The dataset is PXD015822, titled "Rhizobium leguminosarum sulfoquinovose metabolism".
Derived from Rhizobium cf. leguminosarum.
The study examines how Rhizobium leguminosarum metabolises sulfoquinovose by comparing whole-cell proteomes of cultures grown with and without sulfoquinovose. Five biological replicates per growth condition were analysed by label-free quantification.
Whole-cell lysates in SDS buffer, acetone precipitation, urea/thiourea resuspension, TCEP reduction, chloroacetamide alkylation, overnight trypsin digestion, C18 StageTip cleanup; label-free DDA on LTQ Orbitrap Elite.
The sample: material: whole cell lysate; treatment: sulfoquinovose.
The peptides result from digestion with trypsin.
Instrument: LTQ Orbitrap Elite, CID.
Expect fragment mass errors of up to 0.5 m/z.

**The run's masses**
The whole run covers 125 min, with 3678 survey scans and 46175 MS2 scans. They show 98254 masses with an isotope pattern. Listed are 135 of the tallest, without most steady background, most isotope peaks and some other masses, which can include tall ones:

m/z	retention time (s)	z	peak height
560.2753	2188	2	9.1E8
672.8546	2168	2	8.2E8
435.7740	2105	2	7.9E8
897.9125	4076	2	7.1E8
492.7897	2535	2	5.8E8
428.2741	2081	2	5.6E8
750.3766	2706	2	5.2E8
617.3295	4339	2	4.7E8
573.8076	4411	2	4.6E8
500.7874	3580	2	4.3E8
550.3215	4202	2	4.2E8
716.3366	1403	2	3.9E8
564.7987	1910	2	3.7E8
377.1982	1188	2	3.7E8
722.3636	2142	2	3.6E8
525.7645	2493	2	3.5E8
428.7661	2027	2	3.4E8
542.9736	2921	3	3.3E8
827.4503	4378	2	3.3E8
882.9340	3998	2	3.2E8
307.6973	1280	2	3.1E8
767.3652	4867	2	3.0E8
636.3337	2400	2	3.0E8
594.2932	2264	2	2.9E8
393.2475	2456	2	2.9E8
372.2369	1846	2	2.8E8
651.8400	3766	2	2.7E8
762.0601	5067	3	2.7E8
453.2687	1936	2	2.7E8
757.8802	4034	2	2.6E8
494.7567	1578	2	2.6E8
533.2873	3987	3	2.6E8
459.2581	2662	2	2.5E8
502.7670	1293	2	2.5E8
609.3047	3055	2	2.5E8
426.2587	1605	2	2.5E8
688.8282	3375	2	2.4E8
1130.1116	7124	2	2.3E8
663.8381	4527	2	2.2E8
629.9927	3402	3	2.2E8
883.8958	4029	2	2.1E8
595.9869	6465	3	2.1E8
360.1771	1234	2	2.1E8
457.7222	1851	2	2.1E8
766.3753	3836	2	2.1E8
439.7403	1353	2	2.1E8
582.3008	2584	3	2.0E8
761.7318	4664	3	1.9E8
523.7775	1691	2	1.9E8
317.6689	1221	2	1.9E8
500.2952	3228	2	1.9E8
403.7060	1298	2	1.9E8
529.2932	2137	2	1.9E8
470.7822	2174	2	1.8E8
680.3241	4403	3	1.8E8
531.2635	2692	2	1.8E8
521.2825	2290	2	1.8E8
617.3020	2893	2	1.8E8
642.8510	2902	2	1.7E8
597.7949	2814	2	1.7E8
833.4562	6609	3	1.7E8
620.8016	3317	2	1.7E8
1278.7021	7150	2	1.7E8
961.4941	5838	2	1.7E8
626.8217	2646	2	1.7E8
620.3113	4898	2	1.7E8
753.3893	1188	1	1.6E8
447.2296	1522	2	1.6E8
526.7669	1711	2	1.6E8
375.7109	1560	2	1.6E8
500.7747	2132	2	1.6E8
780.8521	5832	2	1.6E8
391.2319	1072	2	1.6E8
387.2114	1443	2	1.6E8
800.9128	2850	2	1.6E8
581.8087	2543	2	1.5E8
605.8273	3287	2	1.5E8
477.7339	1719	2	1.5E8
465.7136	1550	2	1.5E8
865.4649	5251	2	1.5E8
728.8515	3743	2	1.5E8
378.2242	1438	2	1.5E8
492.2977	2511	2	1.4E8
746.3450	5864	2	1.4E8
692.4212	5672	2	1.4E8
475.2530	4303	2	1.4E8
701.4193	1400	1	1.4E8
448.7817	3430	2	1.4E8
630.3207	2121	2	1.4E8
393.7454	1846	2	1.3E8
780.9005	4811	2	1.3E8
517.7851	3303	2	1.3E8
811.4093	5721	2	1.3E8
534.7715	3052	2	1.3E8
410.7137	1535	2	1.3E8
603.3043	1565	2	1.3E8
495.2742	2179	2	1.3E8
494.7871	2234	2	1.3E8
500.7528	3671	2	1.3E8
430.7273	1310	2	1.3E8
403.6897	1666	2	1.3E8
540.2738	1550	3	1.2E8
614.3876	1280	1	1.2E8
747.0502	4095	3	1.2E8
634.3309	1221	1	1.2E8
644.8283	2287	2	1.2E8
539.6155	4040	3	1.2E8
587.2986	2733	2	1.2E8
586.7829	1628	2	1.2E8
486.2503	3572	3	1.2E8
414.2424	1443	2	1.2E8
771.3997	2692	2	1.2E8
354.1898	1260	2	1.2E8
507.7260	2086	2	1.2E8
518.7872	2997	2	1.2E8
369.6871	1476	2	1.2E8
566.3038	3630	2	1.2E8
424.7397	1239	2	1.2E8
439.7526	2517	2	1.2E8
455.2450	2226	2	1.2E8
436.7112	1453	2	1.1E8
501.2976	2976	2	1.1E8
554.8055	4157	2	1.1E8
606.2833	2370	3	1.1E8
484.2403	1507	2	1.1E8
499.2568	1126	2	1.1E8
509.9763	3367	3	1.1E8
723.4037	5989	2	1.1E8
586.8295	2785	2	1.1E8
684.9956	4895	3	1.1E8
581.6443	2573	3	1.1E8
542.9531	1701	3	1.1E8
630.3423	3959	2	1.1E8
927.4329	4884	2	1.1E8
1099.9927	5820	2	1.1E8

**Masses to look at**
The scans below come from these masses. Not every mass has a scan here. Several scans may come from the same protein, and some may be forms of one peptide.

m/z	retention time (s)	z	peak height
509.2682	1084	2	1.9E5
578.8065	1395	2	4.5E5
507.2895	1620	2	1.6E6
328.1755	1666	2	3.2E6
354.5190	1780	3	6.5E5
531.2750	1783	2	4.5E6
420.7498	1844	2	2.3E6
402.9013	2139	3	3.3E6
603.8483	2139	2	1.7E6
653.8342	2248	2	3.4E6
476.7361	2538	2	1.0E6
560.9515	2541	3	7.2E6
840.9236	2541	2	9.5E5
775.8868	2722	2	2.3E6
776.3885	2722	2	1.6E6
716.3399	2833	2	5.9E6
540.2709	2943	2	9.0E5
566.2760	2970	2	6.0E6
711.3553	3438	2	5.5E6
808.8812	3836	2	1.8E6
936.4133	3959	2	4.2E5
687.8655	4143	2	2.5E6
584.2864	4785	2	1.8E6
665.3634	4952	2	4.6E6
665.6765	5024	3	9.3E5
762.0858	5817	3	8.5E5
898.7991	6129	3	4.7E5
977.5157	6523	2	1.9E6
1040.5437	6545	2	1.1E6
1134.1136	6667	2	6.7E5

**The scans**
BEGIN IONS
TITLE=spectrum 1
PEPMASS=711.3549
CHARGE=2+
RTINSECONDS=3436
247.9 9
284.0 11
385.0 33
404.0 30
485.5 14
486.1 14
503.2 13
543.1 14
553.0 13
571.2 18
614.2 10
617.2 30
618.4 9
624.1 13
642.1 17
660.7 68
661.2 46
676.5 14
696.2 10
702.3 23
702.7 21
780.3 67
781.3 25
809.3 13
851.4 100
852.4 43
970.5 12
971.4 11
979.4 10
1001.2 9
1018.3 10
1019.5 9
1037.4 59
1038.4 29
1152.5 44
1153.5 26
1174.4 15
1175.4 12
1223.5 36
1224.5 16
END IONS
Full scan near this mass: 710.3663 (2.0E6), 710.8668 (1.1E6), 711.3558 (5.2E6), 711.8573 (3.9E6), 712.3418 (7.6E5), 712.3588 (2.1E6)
Peptide: TPADWAYNVGVTK (confidence 99%)
From: Fructose-1,6-bisphosphate aldolase (A4U53_16070, A0A179BVZ3, Rhizobium leguminosarum)
Peak assignments: 247.9 y2+, 385.0 b4+, 404.0 y4+, 486.1 y5-NH3+, 503.2 y5+, 543.1 a5+, 553.0 b5-H2O+, 571.2 b5+, 614.2 a6+, 617.2 y6+, 618.4 y6+ M+1, 624.1 b6-H2O+, 642.1 b6+, 660.7 y12++, 702.3 precursor-H2O++, 780.3 y7+, 781.3 y7+ M+1, 851.4 y8+, 852.4 y8+ M+1, 1001.2 b9-NH3+, 1018.3 b9+, 1037.4 y9+, 1038.4 y9+ M+1, 1152.5 y10+, 1153.5 y10+ M+1, 1174.4 b11+, 1175.4 b11+ M+1, 1223.5 y11+, 1224.5 y11+ M+1

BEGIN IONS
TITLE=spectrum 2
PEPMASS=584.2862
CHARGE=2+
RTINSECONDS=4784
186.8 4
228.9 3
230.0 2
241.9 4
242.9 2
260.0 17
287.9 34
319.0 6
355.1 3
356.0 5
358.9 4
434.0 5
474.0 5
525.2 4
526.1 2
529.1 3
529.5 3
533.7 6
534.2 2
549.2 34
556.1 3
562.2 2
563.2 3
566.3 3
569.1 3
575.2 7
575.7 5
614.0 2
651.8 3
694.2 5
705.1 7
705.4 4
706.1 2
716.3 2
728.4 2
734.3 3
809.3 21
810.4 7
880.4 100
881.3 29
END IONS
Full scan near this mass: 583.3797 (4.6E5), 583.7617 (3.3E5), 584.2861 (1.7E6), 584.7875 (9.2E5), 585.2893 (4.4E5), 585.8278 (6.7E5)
Peptide: TWADLFDTAK (confidence 99%)
From: ABC transporter substrate-binding protein (A4A59_32055, A0A154I9H2, Rhizobium leguminosarum)
Peak assignments: 260.0 a2+, 287.9 b2+, 319.0 y3+, 358.9 b3+, 434.0 y4+, 474.0 b4+, 533.7 y9++, 563.2 y5-H2O+, 569.1 b5-H2O+, 575.2 precursor-H2O++, 694.2 y6+, 734.3 b6+, 809.3 y7+, 810.4 y7+ M+1, 880.4 y8+, 881.3 y8+ M+1

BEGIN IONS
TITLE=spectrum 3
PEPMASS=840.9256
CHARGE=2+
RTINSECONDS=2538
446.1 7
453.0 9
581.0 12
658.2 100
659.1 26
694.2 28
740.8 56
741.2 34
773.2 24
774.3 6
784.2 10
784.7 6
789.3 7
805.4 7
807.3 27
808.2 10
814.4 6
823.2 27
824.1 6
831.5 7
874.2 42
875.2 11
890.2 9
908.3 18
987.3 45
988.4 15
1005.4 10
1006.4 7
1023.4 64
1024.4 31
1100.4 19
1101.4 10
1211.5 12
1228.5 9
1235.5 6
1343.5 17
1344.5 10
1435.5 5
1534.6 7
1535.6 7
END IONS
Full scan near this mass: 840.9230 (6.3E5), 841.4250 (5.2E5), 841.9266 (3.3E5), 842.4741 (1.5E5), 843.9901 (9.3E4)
Peptide: LSHDQLLTDPDEAVK (confidence 99%)
From: Fructose-1,6-bisphosphate aldolase (A4U53_16070, A0A179BVZ3, Rhizobium leguminosarum)
Peak assignments: 446.1 y4+, 453.0 b4+, 581.0 b5+, 658.2 y6+, 659.1 y6+ M+1, 694.2 b6+, 740.8 y13++, 773.2 y7+, 774.3 y7+ M+1, 784.2 y14++, 789.3 b7-H2O+, 807.3 b7+, 808.2 b7+ M+1, 874.2 y8+, 875.2 y8+ M+1, 890.2 b8-H2O+, 908.3 b8+, 987.3 y9+, 988.4 y9+ M+1, 1005.4 b9-H2O+, 1023.4 b9+, 1024.4 b9+ M+1, 1100.4 y10+, 1101.4 y10+ M+1, 1211.5 y11-NH3+, 1228.5 y11+, 1235.5 b11+, 1343.5 y12+, 1344.5 y12+ M+1, 1435.5 b13+, 1534.6 b14+, 1535.6 b14+ M+1

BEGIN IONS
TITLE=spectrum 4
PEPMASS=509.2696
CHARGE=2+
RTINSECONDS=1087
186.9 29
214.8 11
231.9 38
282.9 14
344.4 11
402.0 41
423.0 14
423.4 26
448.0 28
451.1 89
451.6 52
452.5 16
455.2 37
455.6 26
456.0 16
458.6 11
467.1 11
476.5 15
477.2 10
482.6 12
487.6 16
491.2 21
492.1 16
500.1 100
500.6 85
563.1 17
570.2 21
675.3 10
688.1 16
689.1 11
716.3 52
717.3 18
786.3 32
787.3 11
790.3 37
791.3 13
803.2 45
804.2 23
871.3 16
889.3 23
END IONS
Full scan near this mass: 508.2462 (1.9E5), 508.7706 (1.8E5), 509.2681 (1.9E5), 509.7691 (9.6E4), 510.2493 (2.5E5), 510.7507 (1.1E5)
Peptide: KVNIDTDGR (confidence 99%)
From: Fructose-1,6-bisphosphate aldolase (A4U53_16070, A0A179BVZ3, Rhizobium leguminosarum)
Peak assignments: 231.9 y2+, 448.0 y4+, 455.2 b4+, 500.1 precursor-H2O++, 563.1 y5+, 570.2 b5+, 786.3 b7+, 787.3 b7+ M+1, 790.3 y7+, 791.3 y7+ M+1, 871.3 y8-H2O+, 889.3 y8+

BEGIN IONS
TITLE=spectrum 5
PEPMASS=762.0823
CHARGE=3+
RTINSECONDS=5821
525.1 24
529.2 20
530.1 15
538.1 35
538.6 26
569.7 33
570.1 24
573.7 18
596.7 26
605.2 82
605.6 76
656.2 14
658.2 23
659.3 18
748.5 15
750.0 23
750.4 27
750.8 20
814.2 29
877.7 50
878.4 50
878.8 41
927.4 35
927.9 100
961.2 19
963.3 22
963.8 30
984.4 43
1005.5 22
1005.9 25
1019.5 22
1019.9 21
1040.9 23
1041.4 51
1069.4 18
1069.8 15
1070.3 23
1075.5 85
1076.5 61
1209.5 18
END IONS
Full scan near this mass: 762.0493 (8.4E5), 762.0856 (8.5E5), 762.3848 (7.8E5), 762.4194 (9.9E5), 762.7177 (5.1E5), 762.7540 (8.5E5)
Peptide: QRPDVIISTGAAPGLFC[Carbamidomethyl]LLAGK (confidence 90%)
From: Glucuronosyltransferase (A4U53_03210, A0A179BS73, Rhizobium leguminosarum)
Peak assignments: 538.6 y10++, 569.7 b11++, 573.7 y11++, 605.2 b12++, 1005.9 b19++, 1041.4 b20++, 1069.8 b21++ or y21-H2O++, 1075.5 y10+, 1076.5 y10+ M+1, 1209.5 b12+

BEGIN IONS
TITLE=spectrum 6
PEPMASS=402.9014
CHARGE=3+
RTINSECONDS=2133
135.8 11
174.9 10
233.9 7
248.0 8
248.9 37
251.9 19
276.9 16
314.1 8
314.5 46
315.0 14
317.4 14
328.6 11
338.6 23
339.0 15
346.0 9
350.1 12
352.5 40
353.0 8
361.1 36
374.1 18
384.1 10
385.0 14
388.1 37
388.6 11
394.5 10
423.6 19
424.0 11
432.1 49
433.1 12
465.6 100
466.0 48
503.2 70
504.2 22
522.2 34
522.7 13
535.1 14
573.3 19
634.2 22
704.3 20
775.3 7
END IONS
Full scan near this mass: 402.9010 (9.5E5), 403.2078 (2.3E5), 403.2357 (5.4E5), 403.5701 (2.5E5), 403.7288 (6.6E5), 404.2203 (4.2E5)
Peptide: YLKPAMAALTK (confidence 99%)
From: Fructose-1,6-bisphosphate aldolase (A4U53_16070, A0A179BVZ3, Rhizobium leguminosarum)
Peak assignments: 248.0 y2+, 248.9 a2+, 251.9 y5++ or b4++, 276.9 b2+, 317.4 y6++, 352.5 b6++, 361.1 y3+, 388.1 b7++, 423.6 b8++, 432.1 y4+, 433.1 y4+ M+1, 465.6 y9++, 503.2 y5+, 504.2 y5+ M+1, 522.2 y10++, 573.3 b5+, 634.2 y6+, 704.3 b6+, 775.3 b7+

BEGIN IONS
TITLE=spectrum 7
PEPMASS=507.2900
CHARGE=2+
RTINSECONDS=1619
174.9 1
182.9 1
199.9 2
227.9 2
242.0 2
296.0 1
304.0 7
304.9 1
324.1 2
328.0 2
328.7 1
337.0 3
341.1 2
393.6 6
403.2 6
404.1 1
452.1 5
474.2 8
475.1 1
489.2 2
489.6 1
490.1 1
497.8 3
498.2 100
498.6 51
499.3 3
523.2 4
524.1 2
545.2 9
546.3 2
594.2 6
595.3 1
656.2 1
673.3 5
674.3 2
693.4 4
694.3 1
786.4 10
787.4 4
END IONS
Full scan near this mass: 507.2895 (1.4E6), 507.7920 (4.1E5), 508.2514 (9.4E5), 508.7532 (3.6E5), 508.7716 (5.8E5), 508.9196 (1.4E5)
Peptide: QVIQAAVER (confidence 99%)
From: TetR family transcriptional regulator (A4U53_02150, A0A179BQP2, Rhizobium leguminosarum)
Peak assignments: 227.9 b2+, 304.0 y2+, 324.1 b3-NH3+, 337.0 y6++, 341.1 b3+, 393.6 y7++, 403.2 y3+, 404.1 y3+ M+1, 452.1 b4-NH3+, 474.2 y4+, 475.1 y4+ M+1, 498.2 precursor-H2O++, 523.2 b5-NH3+, 545.2 y5+, 546.3 y5+ M+1, 594.2 b6-NH3+, 595.3 b6-NH3+ M+1, 673.3 y6+, 674.3 y6+ M+1, 693.4 b7-NH3+, 694.3 b7-NH3+ M+1, 786.4 y7+, 787.4 y7+ M+1

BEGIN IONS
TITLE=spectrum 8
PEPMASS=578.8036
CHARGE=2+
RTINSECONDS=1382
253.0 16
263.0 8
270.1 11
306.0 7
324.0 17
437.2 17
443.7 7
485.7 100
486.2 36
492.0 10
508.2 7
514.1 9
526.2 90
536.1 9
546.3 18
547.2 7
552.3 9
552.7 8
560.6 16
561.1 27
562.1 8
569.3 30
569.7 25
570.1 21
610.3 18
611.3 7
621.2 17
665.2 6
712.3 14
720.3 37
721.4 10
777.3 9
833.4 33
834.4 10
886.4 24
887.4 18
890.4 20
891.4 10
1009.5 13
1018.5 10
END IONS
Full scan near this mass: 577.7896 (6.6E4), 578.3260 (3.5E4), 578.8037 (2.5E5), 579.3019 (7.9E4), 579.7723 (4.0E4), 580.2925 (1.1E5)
Peptide: SVHLVETSER (confidence 99%)
From: TetR family transcriptional regulator (A4U53_02150, A0A179BQP2, Rhizobium leguminosarum)
Peak assignments: 306.0 b3-H2O+, 324.0 b3+, 437.2 b4+, 485.7 y8++, 492.0 y4+, 508.2 a5+, 526.2 y9-H2O++, 536.1 b5+, 569.7 precursor-H2O++, 621.2 y5+, 665.2 b6+, 720.3 y6+, 721.4 y6+ M+1, 833.4 y7+, 834.4 y7+ M+1

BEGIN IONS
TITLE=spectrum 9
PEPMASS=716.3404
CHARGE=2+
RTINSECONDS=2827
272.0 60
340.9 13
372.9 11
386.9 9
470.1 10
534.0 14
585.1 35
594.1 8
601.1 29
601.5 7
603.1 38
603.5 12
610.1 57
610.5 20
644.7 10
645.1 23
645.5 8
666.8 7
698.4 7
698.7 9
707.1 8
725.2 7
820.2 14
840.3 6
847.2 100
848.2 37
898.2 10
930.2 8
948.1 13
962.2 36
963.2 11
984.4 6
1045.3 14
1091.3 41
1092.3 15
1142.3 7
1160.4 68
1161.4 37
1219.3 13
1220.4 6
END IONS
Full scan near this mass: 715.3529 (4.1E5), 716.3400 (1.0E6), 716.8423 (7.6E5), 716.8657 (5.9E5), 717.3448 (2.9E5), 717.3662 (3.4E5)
Peptide: VLQEDPSEFDPR (confidence 99%)
From: Fructose-1,6-bisphosphate aldolase (A4U53_16070, A0A179BVZ3, Rhizobium leguminosarum)
Peak assignments: 272.0 y2+, 340.9 b3+, 386.9 y3+, 470.1 b4+, 534.0 y4+, 585.1 b5+, 601.1 y10-H2O++, 610.1 y10++, 645.1 y5-H2O+, 666.8 y11++, 707.1 precursor-H2O++, 847.2 y7+, 848.2 y7+ M+1, 898.2 b8+, 962.2 y8+, 963.2 y8+ M+1, 1045.3 b9+, 1091.3 y9+, 1092.3 y9+ M+1, 1142.3 b10-H2O+, 1160.4 b10+, 1161.4 b10+ M+1, 1219.3 y10+, 1220.4 y10+ M+1

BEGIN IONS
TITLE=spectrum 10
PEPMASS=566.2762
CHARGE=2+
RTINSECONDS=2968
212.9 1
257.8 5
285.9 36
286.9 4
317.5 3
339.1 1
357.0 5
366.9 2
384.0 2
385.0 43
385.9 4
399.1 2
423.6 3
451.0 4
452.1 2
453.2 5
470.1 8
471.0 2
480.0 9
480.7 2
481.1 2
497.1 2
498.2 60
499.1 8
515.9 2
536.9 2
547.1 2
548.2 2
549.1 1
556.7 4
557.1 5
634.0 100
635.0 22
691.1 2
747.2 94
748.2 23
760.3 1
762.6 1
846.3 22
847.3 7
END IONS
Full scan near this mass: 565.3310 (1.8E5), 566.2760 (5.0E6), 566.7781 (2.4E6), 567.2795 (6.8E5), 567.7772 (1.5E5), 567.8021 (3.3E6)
Peptide: DGLVLPDC[Carbamidomethyl]SR (confidence 95%)
From: Glucuronosyltransferase (A4U53_03210, A0A179BS73, Rhizobium leguminosarum)
Peak assignments: 285.9 b3+, 317.5 y5++, 357.0 a4+, 366.9 b4-H2O+, 385.0 b4+, 385.9 b4+ M+1, 423.6 y7++, 470.1 a5+, 480.0 y8++ or b5-H2O+, 498.2 b5+, 499.1 b5+ M+1, 557.1 precursor-H2O++, 634.0 y5+, 635.0 y5+ M+1, 747.2 y6+, 748.2 y6+ M+1, 846.3 y7+, 847.3 y7+ M+1

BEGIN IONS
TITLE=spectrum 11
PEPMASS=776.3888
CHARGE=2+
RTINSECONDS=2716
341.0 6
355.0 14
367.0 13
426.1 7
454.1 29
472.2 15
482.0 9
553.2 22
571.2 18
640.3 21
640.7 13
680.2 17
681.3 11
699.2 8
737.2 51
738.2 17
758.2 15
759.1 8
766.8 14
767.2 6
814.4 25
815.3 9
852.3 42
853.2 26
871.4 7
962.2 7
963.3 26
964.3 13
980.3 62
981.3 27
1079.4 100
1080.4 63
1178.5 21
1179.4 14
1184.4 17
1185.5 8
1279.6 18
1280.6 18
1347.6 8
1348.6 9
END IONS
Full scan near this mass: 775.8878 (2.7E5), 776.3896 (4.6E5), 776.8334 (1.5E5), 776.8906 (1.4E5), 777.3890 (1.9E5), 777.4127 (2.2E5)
Peptide: TGITVVQDGPTDYGK selected as M+1 (confidence 99%)
From: ABC transporter substrate-binding protein (A4A59_32055, A0A154I9H2, Rhizobium leguminosarum)
Peak assignments: 355.0 b4-H2O+, 367.0 y3+, 454.1 b5-H2O+, 472.2 b5+, 482.0 y4+, 553.2 b6-H2O+, 571.2 b6+, 640.3 y12++, 680.2 y6+, 699.2 b7+, 737.2 y7+, 738.2 y7+ M+1, 766.8 precursor-H2O++, 814.4 b8+, 815.3 b8+ M+1, 852.3 y8+, 853.2 y8+ M+1, 871.4 b9+, 962.2 y9-H2O+, 963.3 y9-NH3+, 964.3 y9-NH3+ M+1, 980.3 y9+, 981.3 y9+ M+1, 1079.4 y10+, 1080.4 y10+ M+1, 1178.5 y11+, 1179.4 y11+ M+1, 1184.4 b12+, 1185.5 b12+ M+1, 1279.6 y12+, 1280.6 y12+ M+1, 1347.6 b13+

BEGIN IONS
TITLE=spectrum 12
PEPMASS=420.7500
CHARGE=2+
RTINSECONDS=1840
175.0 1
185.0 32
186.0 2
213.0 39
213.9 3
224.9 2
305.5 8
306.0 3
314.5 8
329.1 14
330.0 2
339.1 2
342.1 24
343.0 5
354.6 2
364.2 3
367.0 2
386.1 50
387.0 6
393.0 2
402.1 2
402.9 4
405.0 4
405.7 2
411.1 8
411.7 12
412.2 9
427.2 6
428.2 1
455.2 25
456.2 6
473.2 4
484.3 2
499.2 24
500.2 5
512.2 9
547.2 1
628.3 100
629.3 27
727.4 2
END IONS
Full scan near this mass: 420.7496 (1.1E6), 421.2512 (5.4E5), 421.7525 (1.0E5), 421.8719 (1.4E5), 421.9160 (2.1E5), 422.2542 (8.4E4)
Peptide: LVEIGPGR (confidence 99%)
From: TetR family transcriptional regulator (A4U53_02150, A0A179BQP2, Rhizobium leguminosarum)
Peak assignments: 185.0 a2+, 213.0 b2+, 314.5 y6++, 329.1 y3+, 342.1 b3+, 364.2 y7++, 386.1 y4+, 387.0 y4+ M+1, 411.7 precursor-H2O++, 427.2 a4+, 455.2 b4+, 456.2 b4+ M+1, 499.2 y5+, 500.2 y5+ M+1, 512.2 b5+, 628.3 y6+, 629.3 y6+ M+1, 727.4 y7+

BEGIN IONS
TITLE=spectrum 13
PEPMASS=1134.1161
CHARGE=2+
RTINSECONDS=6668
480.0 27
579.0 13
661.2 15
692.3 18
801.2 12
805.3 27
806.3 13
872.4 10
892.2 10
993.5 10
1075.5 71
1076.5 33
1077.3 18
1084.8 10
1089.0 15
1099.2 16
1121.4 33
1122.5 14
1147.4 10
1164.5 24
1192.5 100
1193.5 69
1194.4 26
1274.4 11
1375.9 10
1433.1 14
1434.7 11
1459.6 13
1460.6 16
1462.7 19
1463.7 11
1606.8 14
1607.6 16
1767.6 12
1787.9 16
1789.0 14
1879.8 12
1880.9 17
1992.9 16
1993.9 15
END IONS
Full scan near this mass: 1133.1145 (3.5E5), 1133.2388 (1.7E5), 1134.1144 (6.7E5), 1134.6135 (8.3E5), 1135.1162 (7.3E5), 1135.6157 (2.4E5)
Peptide: [Gln->pyro-Glu]-QRPDVIISTGAAPGLFC[Carbamidomethyl]LLAGK (confidence 99%)
From: Glucuronosyltransferase (A4U53_03210, A0A179BS73, Rhizobium leguminosarum)
Peak assignments: 480.0 b4+, 579.0 b5+, 661.2 y6+, 692.3 b6+, 805.3 b7+, 806.3 b7+ M+1, 993.5 b9+, 1075.5 y10+, 1076.5 y10+ M+1, 1121.4 b11+, 1122.5 b11+ M+1, 1192.5 b12+, 1193.5 b12+ M+1, 1274.4 y13+, 1459.6 b15+, 1462.7 y15+, 1463.7 y15+ M+1, 1606.8 b16+, 1607.6 b16+ M+1, 1787.9 y18+, 1789.0 y18+ M+1, 1879.8 b18+, 1992.9 b19+, 1993.9 b19+ M+1

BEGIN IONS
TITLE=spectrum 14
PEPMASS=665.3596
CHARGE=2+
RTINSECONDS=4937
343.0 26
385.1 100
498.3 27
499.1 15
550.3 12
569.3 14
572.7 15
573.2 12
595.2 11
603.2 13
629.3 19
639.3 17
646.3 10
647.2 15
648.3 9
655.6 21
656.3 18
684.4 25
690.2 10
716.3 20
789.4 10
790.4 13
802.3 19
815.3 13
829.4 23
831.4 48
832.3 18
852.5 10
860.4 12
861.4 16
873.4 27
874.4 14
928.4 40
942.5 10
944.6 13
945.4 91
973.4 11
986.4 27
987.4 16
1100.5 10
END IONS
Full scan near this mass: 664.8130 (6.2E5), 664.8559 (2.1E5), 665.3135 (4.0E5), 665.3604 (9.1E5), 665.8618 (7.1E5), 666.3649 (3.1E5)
Peptide: AANELFDAIPIR (confidence 99%)
From: TetR family transcriptional regulator (A4U53_02150, A0A179BQP2, Rhizobium leguminosarum)
Peak assignments: 385.1 y3+, 498.3 y4+, 569.3 y5+, 629.3 b6-NH3+, 646.3 b6+, 656.3 precursor-H2O++, 684.4 y6+, 815.3 b8-NH3+, 831.4 y7+, 928.4 b9-NH3+, 944.6 y8+, 945.4 b9+

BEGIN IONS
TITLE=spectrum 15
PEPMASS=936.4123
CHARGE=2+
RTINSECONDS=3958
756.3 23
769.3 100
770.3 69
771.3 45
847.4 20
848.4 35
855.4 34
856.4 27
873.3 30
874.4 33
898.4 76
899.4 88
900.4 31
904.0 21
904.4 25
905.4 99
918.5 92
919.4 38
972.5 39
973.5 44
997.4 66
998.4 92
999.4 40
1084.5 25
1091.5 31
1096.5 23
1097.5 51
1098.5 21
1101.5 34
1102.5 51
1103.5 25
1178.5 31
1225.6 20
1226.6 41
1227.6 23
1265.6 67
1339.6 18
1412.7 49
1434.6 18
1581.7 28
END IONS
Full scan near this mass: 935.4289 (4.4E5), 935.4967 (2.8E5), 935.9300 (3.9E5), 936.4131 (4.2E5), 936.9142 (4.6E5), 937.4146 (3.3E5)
Peptide: DNMVFSSWGGTTQDAQK (confidence 90%)
From: ABC transporter substrate-binding protein (A4A59_32055, A0A154I9H2, Rhizobium leguminosarum)
Peak assignments: 756.3 y14++, 848.4 y8+, 905.4 y9+, 1091.5 y10+, 1178.5 y11+, 1265.6 y12+, 1412.7 y13+

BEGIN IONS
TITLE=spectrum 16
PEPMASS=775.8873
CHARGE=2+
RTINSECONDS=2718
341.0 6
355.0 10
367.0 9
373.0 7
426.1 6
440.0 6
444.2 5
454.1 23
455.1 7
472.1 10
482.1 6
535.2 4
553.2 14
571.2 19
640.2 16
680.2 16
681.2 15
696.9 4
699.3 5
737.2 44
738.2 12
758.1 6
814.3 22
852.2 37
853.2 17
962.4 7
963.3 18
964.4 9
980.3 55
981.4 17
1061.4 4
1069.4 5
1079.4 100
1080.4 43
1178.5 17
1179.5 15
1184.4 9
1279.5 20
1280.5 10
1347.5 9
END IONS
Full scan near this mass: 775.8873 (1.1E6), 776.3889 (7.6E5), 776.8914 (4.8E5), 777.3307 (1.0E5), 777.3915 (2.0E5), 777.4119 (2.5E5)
Peptide: TGITVVQDGPTDYGK (confidence 99%)
From: ABC transporter substrate-binding protein (A4A59_32055, A0A154I9H2, Rhizobium leguminosarum)
Peak assignments: 355.0 b4-H2O+, 367.0 y3+, 373.0 b4+, 444.2 a5+, 454.1 b5-H2O+, 472.1 b5+, 482.1 y4+, 553.2 b6-H2O+, 571.2 b6+, 640.2 y12++, 680.2 y6+, 696.9 y13++, 699.3 b7+, 737.2 y7+, 738.2 y7+ M+1, 814.3 b8+, 852.2 y8+, 853.2 y8+ M+1, 962.4 y9-H2O+, 963.3 y9-NH3+, 964.4 y9-NH3+ M+1, 980.3 y9+, 981.4 y9+ M+1, 1061.4 y10-H2O+, 1069.4 b11+, 1079.4 y10+, 1080.4 y10+ M+1, 1178.5 y11+, 1179.5 y11+ M+1, 1184.4 b12+, 1279.5 y12+, 1280.5 y12+ M+1, 1347.5 b13+

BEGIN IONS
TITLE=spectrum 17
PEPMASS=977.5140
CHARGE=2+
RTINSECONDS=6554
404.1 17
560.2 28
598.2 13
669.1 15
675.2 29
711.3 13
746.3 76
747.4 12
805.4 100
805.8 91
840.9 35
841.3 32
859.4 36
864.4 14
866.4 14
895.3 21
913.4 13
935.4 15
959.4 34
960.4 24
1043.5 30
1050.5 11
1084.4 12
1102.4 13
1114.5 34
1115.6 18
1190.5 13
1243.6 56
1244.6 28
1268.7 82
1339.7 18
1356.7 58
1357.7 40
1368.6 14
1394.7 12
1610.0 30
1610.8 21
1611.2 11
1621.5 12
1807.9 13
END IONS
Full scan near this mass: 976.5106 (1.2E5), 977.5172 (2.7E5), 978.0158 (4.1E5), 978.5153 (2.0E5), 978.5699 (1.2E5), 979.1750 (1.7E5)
Peptide: WSAPGVIEAALLADGVAADK (confidence 99%)
From: ABC transporter substrate-binding protein (A4A59_32055, A0A154I9H2, Rhizobium leguminosarum)
Peak assignments: 404.1 y4+, 560.2 y6+, 598.2 b6+, 675.2 y7+, 711.3 b7+, 746.3 y8+, 747.4 y8+ M+1, 805.4 y17++, 840.9 y18++, 859.4 y9+, 1043.5 y11+, 1114.5 y12+, 1115.6 y12+ M+1, 1190.5 b12-H2O+, 1243.6 y13+, 1244.6 y13+ M+1, 1339.7 y14-NH3+, 1356.7 y14+, 1357.7 y14+ M+1, 1394.7 b14+, 1610.0 y17+, 1610.8 y17+ M+1, 1807.9 b19+

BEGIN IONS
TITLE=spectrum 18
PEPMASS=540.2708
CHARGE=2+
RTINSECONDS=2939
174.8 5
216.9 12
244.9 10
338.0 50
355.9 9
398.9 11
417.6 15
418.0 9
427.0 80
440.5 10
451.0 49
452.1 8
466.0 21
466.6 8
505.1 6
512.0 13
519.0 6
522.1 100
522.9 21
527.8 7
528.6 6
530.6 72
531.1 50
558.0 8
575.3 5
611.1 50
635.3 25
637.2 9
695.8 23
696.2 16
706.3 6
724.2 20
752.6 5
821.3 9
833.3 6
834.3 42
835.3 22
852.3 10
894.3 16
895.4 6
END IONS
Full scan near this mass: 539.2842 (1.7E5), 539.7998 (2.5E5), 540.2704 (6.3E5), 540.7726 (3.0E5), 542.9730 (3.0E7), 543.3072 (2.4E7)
Peptide: EEDALALYR (confidence 99%)
From: Alcohol dehydrogenase 2 (DLJ82_7250, A0A2Z4YSZ3, Rhizobium leguminosarum)
Peak assignments: 174.8 y1+, 338.0 y2+, 355.9 b3-H2O+, 427.0 b4-H2O+, 451.0 y3+, 452.1 y3+ M+1, 466.6 y8-H2O++, 505.1 y4-NH3+, 522.1 y4+, 522.9 y4+ M+1, 531.1 precursor-H2O++, 558.0 b5+, 611.1 b6-H2O+, 635.3 y5+, 706.3 y6+, 724.2 b7-H2O+, 821.3 y7+

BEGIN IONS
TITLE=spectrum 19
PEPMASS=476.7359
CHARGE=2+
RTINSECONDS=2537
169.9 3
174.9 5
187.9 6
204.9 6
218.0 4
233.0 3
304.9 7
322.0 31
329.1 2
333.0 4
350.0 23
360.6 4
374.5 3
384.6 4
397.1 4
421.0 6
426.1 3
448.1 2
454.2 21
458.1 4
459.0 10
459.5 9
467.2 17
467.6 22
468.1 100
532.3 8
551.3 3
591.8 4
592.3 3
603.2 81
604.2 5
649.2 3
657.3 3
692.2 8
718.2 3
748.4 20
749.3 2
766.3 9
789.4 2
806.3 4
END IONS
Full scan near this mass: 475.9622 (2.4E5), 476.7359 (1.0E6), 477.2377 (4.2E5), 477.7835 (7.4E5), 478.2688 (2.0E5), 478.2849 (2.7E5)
Peptide: WYAWQAK (confidence 99%)
From: ABC transporter substrate-binding protein (A4A59_32055, A0A154I9H2, Rhizobium leguminosarum)
Peak assignments: 218.0 y2+, 322.0 a2+, 329.1 y3-NH3+, 350.0 b2+, 421.0 b3+, 468.1 precursor-H2O++, 532.3 y4+, 603.2 y5+, 604.2 y5+ M+1, 718.2 b5-NH3+, 766.3 y6+, 806.3 b6+

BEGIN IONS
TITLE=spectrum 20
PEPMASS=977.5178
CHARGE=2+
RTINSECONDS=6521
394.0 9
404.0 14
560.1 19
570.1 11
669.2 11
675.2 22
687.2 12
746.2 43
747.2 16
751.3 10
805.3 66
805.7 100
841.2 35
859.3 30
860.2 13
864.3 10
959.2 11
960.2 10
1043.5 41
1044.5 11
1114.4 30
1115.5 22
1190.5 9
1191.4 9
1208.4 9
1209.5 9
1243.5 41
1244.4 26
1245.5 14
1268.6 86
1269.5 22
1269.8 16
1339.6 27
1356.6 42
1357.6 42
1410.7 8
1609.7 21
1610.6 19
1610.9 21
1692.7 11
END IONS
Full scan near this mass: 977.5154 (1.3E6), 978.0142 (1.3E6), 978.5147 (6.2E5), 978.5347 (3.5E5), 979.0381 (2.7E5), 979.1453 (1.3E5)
The same precursor as scan 17. Shared peaks include scan 17's y8+, y9+, y11+, y12+, y13+, y14+, y17+ and y17++.
Peptide: WSAPGVIEAALLADGVAADK (confidence 99%)
From: ABC transporter substrate-binding protein (A4A59_32055, A0A154I9H2, Rhizobium leguminosarum)
Peak assignments: 404.0 y4+, 560.1 y6+, 570.1 a6+, 675.2 y7+, 746.2 y8+, 747.2 y8+ M+1, 805.7 y17++, 841.2 y18++ or y9-H2O+, 859.3 y9+, 860.2 y9+ M+1, 1043.5 y11+, 1044.5 y11+ M+1, 1114.4 y12+, 1115.5 y12+ M+1, 1190.5 b12-H2O+, 1208.4 b12+, 1243.5 y13+, 1244.4 y13+ M+1, 1339.6 y14-NH3+, 1356.6 y14+, 1357.6 y14+ M+1, 1609.7 y17+, 1610.6 y17+ M+1, 1692.7 b18+

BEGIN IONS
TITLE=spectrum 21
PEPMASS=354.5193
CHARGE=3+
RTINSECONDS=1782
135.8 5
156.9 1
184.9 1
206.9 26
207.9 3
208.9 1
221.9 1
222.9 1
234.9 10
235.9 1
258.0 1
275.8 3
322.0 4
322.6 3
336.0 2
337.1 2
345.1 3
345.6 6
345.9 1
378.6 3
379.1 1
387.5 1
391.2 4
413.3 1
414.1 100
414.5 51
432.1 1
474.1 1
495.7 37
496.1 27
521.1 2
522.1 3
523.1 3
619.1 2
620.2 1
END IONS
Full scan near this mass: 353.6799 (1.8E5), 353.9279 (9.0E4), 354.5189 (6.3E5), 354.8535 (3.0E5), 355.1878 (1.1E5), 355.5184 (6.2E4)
Peptide: AYAHDIMLK (confidence 99%)
From: Fructose-1,6-bisphosphate aldolase (A4U53_16070, A0A179BVZ3, Rhizobium leguminosarum)
Peak assignments: 135.8 Y immonium, 206.9 a2+, 234.9 b2+, 336.0 b6++, 378.6 y6++, 391.2 y3+, 414.1 y7++, 495.7 y8++, 619.1 y5+, 620.2 y5+ M+1

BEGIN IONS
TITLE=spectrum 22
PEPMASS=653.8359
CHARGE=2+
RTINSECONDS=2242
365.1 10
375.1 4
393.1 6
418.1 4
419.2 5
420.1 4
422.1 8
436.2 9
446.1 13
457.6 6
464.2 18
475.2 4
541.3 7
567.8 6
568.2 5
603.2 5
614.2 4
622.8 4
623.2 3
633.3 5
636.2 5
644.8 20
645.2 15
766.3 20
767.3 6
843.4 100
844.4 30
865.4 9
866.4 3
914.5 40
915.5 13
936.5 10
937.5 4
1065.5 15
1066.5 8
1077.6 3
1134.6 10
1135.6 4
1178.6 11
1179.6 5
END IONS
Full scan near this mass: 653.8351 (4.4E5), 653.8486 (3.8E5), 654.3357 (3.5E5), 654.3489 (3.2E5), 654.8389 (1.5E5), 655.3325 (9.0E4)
Peptide: ATGYAPINVDSAK (confidence 99%)
From: ABC transporter substrate-binding protein (A4A59_32055, A0A154I9H2, Rhizobium leguminosarum)
Peak assignments: 365.1 a4+, 375.1 b4-H2O+, 393.1 b4+, 422.1 y8++, 436.2 a5+, 446.1 b5-H2O+, 457.6 y9++, 464.2 b5+, 567.8 y11++, 633.3 y6+, 644.8 precursor-H2O++, 843.4 y8+, 844.4 y8+ M+1, 914.5 y9+, 915.5 y9+ M+1, 1077.6 y10+, 1134.6 y11+, 1135.6 y11+ M+1

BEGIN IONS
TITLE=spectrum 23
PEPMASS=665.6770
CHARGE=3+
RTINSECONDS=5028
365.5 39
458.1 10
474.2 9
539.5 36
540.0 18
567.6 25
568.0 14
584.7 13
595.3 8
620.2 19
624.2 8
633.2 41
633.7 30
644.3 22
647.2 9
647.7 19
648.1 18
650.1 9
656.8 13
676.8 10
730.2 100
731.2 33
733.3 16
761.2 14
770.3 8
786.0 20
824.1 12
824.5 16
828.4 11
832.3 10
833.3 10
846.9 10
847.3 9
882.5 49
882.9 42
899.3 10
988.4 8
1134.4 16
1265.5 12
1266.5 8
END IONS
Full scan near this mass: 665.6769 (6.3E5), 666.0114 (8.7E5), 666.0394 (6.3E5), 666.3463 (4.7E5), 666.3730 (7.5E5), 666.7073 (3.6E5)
Peptide: VMAVSHPAIDLMPFRPVD (confidence 75%); alternatively something unlisted (confidence 25%)
From: TetR family transcriptional regulator (A4U53_02150, A0A179BQP2, Rhizobium leguminosarum), if the peptide is right
Peak assignments: 365.5 y6++, 567.6 b11++, 624.2 b12-H2O++, 633.2 y5+, 633.7 b12++, 676.8 y12-H2O++, 730.2 y6+, 731.2 y6+ M+1, 824.5 b15-H2O++, 847.3 y15++, 882.5 b16++, 882.9 y16++, 1134.4 b11+, 1265.5 b12+, 1266.5 b12+ M+1

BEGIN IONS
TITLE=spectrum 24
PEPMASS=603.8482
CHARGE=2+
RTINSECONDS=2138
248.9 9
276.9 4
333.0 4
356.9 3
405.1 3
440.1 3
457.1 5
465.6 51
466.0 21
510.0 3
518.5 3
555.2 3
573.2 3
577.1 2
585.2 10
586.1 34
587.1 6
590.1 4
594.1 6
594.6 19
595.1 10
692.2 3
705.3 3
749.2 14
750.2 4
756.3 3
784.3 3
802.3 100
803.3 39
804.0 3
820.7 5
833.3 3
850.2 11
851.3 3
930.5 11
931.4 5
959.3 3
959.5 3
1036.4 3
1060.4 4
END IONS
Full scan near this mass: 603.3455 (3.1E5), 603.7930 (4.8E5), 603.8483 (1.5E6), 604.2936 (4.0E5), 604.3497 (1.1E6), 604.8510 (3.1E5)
The same neutral mass as scan 6, in a different charge state and at about the same time. Recurring here: that scan's b2+, b5+ and y9++.
Peptide: YLKPAMAALTK (confidence 99%)
From: Fructose-1,6-bisphosphate aldolase (A4U53_16070, A0A179BVZ3, Rhizobium leguminosarum)
Peak assignments: 276.9 b2+, 405.1 b3+, 465.6 y9++, 555.2 b5-H2O+, 573.2 b5+, 594.6 precursor-H2O++, 705.3 y7+, 784.3 y8-H2O+, 802.3 y8+, 803.3 y8+ M+1, 930.5 y9+, 959.3 b9+, 1060.4 b10+

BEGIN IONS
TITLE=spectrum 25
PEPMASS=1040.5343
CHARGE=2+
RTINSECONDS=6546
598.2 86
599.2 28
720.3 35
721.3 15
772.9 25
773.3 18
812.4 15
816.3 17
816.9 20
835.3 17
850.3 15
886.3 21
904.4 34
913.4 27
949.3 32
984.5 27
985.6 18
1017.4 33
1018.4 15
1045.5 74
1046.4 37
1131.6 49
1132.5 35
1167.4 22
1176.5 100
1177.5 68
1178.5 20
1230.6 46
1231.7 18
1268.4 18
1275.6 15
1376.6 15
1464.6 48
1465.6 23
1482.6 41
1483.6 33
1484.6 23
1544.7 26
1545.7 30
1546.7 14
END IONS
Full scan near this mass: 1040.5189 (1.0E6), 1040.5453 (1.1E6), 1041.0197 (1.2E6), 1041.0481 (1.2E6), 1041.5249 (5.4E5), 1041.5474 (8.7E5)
Peptide: GAFEGC[Carbamidomethyl]DIVFATTIPGLLAK (confidence 90%)
From: Glucuronosyltransferase (A4U53_03210, A0A179BS73, Rhizobium leguminosarum)
Peak assignments: 598.2 y6+, 599.2 y6+ M+1, 812.4 y8+, 850.3 b8+, 913.4 y9+, 949.3 b9+, 984.5 y10+, 985.6 y10+ M+1, 1131.6 y11+, 1132.5 y11+ M+1, 1167.4 b11+, 1230.6 y12+, 1231.7 y12+ M+1, 1268.4 b12+, 1464.6 b14-H2O+, 1465.6 b14-H2O+ M+1, 1482.6 b14+, 1483.6 b14+ M+1

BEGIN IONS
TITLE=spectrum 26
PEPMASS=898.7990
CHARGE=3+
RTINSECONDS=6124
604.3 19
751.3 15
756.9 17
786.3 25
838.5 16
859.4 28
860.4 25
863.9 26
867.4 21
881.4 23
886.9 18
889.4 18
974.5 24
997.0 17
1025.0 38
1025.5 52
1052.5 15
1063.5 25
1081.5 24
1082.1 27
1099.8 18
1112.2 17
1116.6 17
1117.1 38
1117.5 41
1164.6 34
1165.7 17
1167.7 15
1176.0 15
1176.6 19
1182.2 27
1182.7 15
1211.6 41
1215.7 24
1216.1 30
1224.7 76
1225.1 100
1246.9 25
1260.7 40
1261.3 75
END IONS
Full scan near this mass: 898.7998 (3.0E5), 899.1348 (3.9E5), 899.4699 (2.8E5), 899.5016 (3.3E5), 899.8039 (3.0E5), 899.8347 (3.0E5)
Peptide: VFGGTALTVDYGHLVTGFGDTLQAVR (confidence 99%)
From: a variant or close relative of TetR family transcriptional regulator (A4U53_02150, A0A179BQP2, Rhizobium leguminosarum)
Peak assignments: 786.3 y15++, 859.4 y8+, 867.4 y16++, 974.5 y18++, 1025.5 y19++, 1063.5 y10+, 1081.5 y20++, 1117.5 y21++, 1164.6 y11+, 1165.7 y11+ M+1, 1167.7 y22++, 1176.0 b23++, 1211.6 b24++, 1224.7 y24++, 1260.7 b25++

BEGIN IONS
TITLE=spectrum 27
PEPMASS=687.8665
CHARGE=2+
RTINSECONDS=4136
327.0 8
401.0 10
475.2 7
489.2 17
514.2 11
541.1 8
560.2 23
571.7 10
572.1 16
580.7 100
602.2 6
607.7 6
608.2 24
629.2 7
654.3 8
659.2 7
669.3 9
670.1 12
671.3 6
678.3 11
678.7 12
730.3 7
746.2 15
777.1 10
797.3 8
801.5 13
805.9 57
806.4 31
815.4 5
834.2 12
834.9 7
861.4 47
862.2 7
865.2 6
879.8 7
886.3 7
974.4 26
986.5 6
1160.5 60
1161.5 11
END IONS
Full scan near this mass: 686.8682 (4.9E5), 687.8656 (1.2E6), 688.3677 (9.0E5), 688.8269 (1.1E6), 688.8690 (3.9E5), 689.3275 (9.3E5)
Peptide: TIWIDSVANVEK (confidence 99%)
From: Glucuronosyltransferase (A4U53_03210, A0A179BS73, Rhizobium leguminosarum)
Peak assignments: 401.0 b3+, 489.2 y4+, 514.2 b4+, 560.2 y5+, 571.7 y10-H2O++, 580.7 y10++, 629.2 b5+, 659.2 y6+, 678.7 precursor-H2O++, 746.2 y7+, 797.3 b7-H2O+, 815.4 b7+, 861.4 y8+, 862.2 y8+ M+1, 886.3 b8+, 974.4 y9+, 1160.5 y10+, 1161.5 y10+ M+1

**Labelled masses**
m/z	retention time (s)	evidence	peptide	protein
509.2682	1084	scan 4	KVNIDTDGR	Fructose-1,6-bisphosphate aldolase (A0A179BVZ3)
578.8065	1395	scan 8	SVHLVETSER	TetR family transcriptional regulator (A0A179BQP2)
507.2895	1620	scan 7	QVIQAAVER	TetR family transcriptional regulator (A0A179BQP2)
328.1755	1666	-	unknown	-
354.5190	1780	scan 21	AYAHDIMLK	Fructose-1,6-bisphosphate aldolase (A0A179BVZ3)
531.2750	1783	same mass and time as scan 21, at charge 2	AYAHDIMLK	Fructose-1,6-bisphosphate aldolase (A0A179BVZ3)
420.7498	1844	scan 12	LVEIGPGR	TetR family transcriptional regulator (A0A179BQP2)
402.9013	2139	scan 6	YLKPAMAALTK	Fructose-1,6-bisphosphate aldolase (A0A179BVZ3)
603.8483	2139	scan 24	YLKPAMAALTK	Fructose-1,6-bisphosphate aldolase (A0A179BVZ3)
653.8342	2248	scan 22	ATGYAPINVDSAK	ABC transporter substrate-binding protein (A0A154I9H2)
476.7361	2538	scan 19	WYAWQAK	ABC transporter substrate-binding protein (A0A154I9H2)
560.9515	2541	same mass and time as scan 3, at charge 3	LSHDQLLTDPDEAVK	Fructose-1,6-bisphosphate aldolase (A0A179BVZ3)
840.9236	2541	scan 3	LSHDQLLTDPDEAVK	Fructose-1,6-bisphosphate aldolase (A0A179BVZ3)
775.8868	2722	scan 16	TGITVVQDGPTDYGK	ABC transporter substrate-binding protein (A0A154I9H2)
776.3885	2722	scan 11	TGITVVQDGPTDYGK selected as M+1	ABC transporter substrate-binding protein (A0A154I9H2)
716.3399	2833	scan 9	VLQEDPSEFDPR	Fructose-1,6-bisphosphate aldolase (A0A179BVZ3)
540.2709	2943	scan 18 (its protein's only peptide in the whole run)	EEDALALYR	Alcohol dehydrogenase 2 (A0A2Z4YSZ3) (rests on one peptide)
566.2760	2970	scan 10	DGLVLPDC[Carbamidomethyl]SR	Glucuronosyltransferase (A0A179BS73)
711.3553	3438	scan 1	TPADWAYNVGVTK	Fructose-1,6-bisphosphate aldolase (A0A179BVZ3)
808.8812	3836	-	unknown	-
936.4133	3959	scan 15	DNMVFSSWGGTTQDAQK	ABC transporter substrate-binding protein (A0A154I9H2)
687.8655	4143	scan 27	TIWIDSVANVEK	Glucuronosyltransferase (A0A179BS73)
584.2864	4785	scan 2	TWADLFDTAK	ABC transporter substrate-binding protein (A0A154I9H2)
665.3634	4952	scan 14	AANELFDAIPIR	TetR family transcriptional regulator (A0A179BQP2)
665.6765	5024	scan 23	VMAVSHPAIDLMPFRPVD (uncertain)	TetR family transcriptional regulator (A0A179BQP2), if the peptide is right
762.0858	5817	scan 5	QRPDVIISTGAAPGLFC[Carbamidomethyl]LLAGK	Glucuronosyltransferase (A0A179BS73)
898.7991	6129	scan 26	VFGGTALTVDYGHLVTGFGDTLQAVR	a variant or close relative of TetR family transcriptional regulator (A0A179BQP2)
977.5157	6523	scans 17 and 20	WSAPGVIEAALLADGVAADK	ABC transporter substrate-binding protein (A0A154I9H2)
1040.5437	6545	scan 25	GAFEGC[Carbamidomethyl]DIVFATTIPGLLAK	Glucuronosyltransferase (A0A179BS73)
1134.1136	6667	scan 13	[Gln->pyro-Glu]-QRPDVIISTGAAPGLFC[Carbamidomethyl]LLAGK	Glucuronosyltransferase (A0A179BS73)

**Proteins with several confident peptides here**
- Scans 1, 3, 4, 6, 9, 21 and 24: 6 peptides of Fructose-1,6-bisphosphate aldolase (A4U53_16070, A0A179BVZ3, Rhizobium leguminosarum). These scans cover residues 55-63, 114-126, 166-180, 273-281, 291-302 and 304-314 of its 354 residues.
- Scans 2, 11, 15, 16, 17, 19, 20 and 22: 6 peptides of ABC transporter substrate-binding protein (A4A59_32055, A0A154I9H2, Rhizobium leguminosarum). These scans cover residues 23-39, 50-64, 140-149, 159-178, 281-293 and 330-336 of its 336 residues.
- Scans 5, 10, 13, 25 and 27: 4 peptides of Glucuronosyltransferase (A4U53_03210, A0A179BS73, Rhizobium leguminosarum). These scans cover residues 26-45, 50-59, 79-100 and 106-117 of its 152 residues.
- Scans 7, 8, 12, 14 and 26: 5 peptides of TetR family transcriptional regulator (A4U53_02150, A0A179BQP2, Rhizobium leguminosarum) or of its close relatives. Scan 23 may belong here too.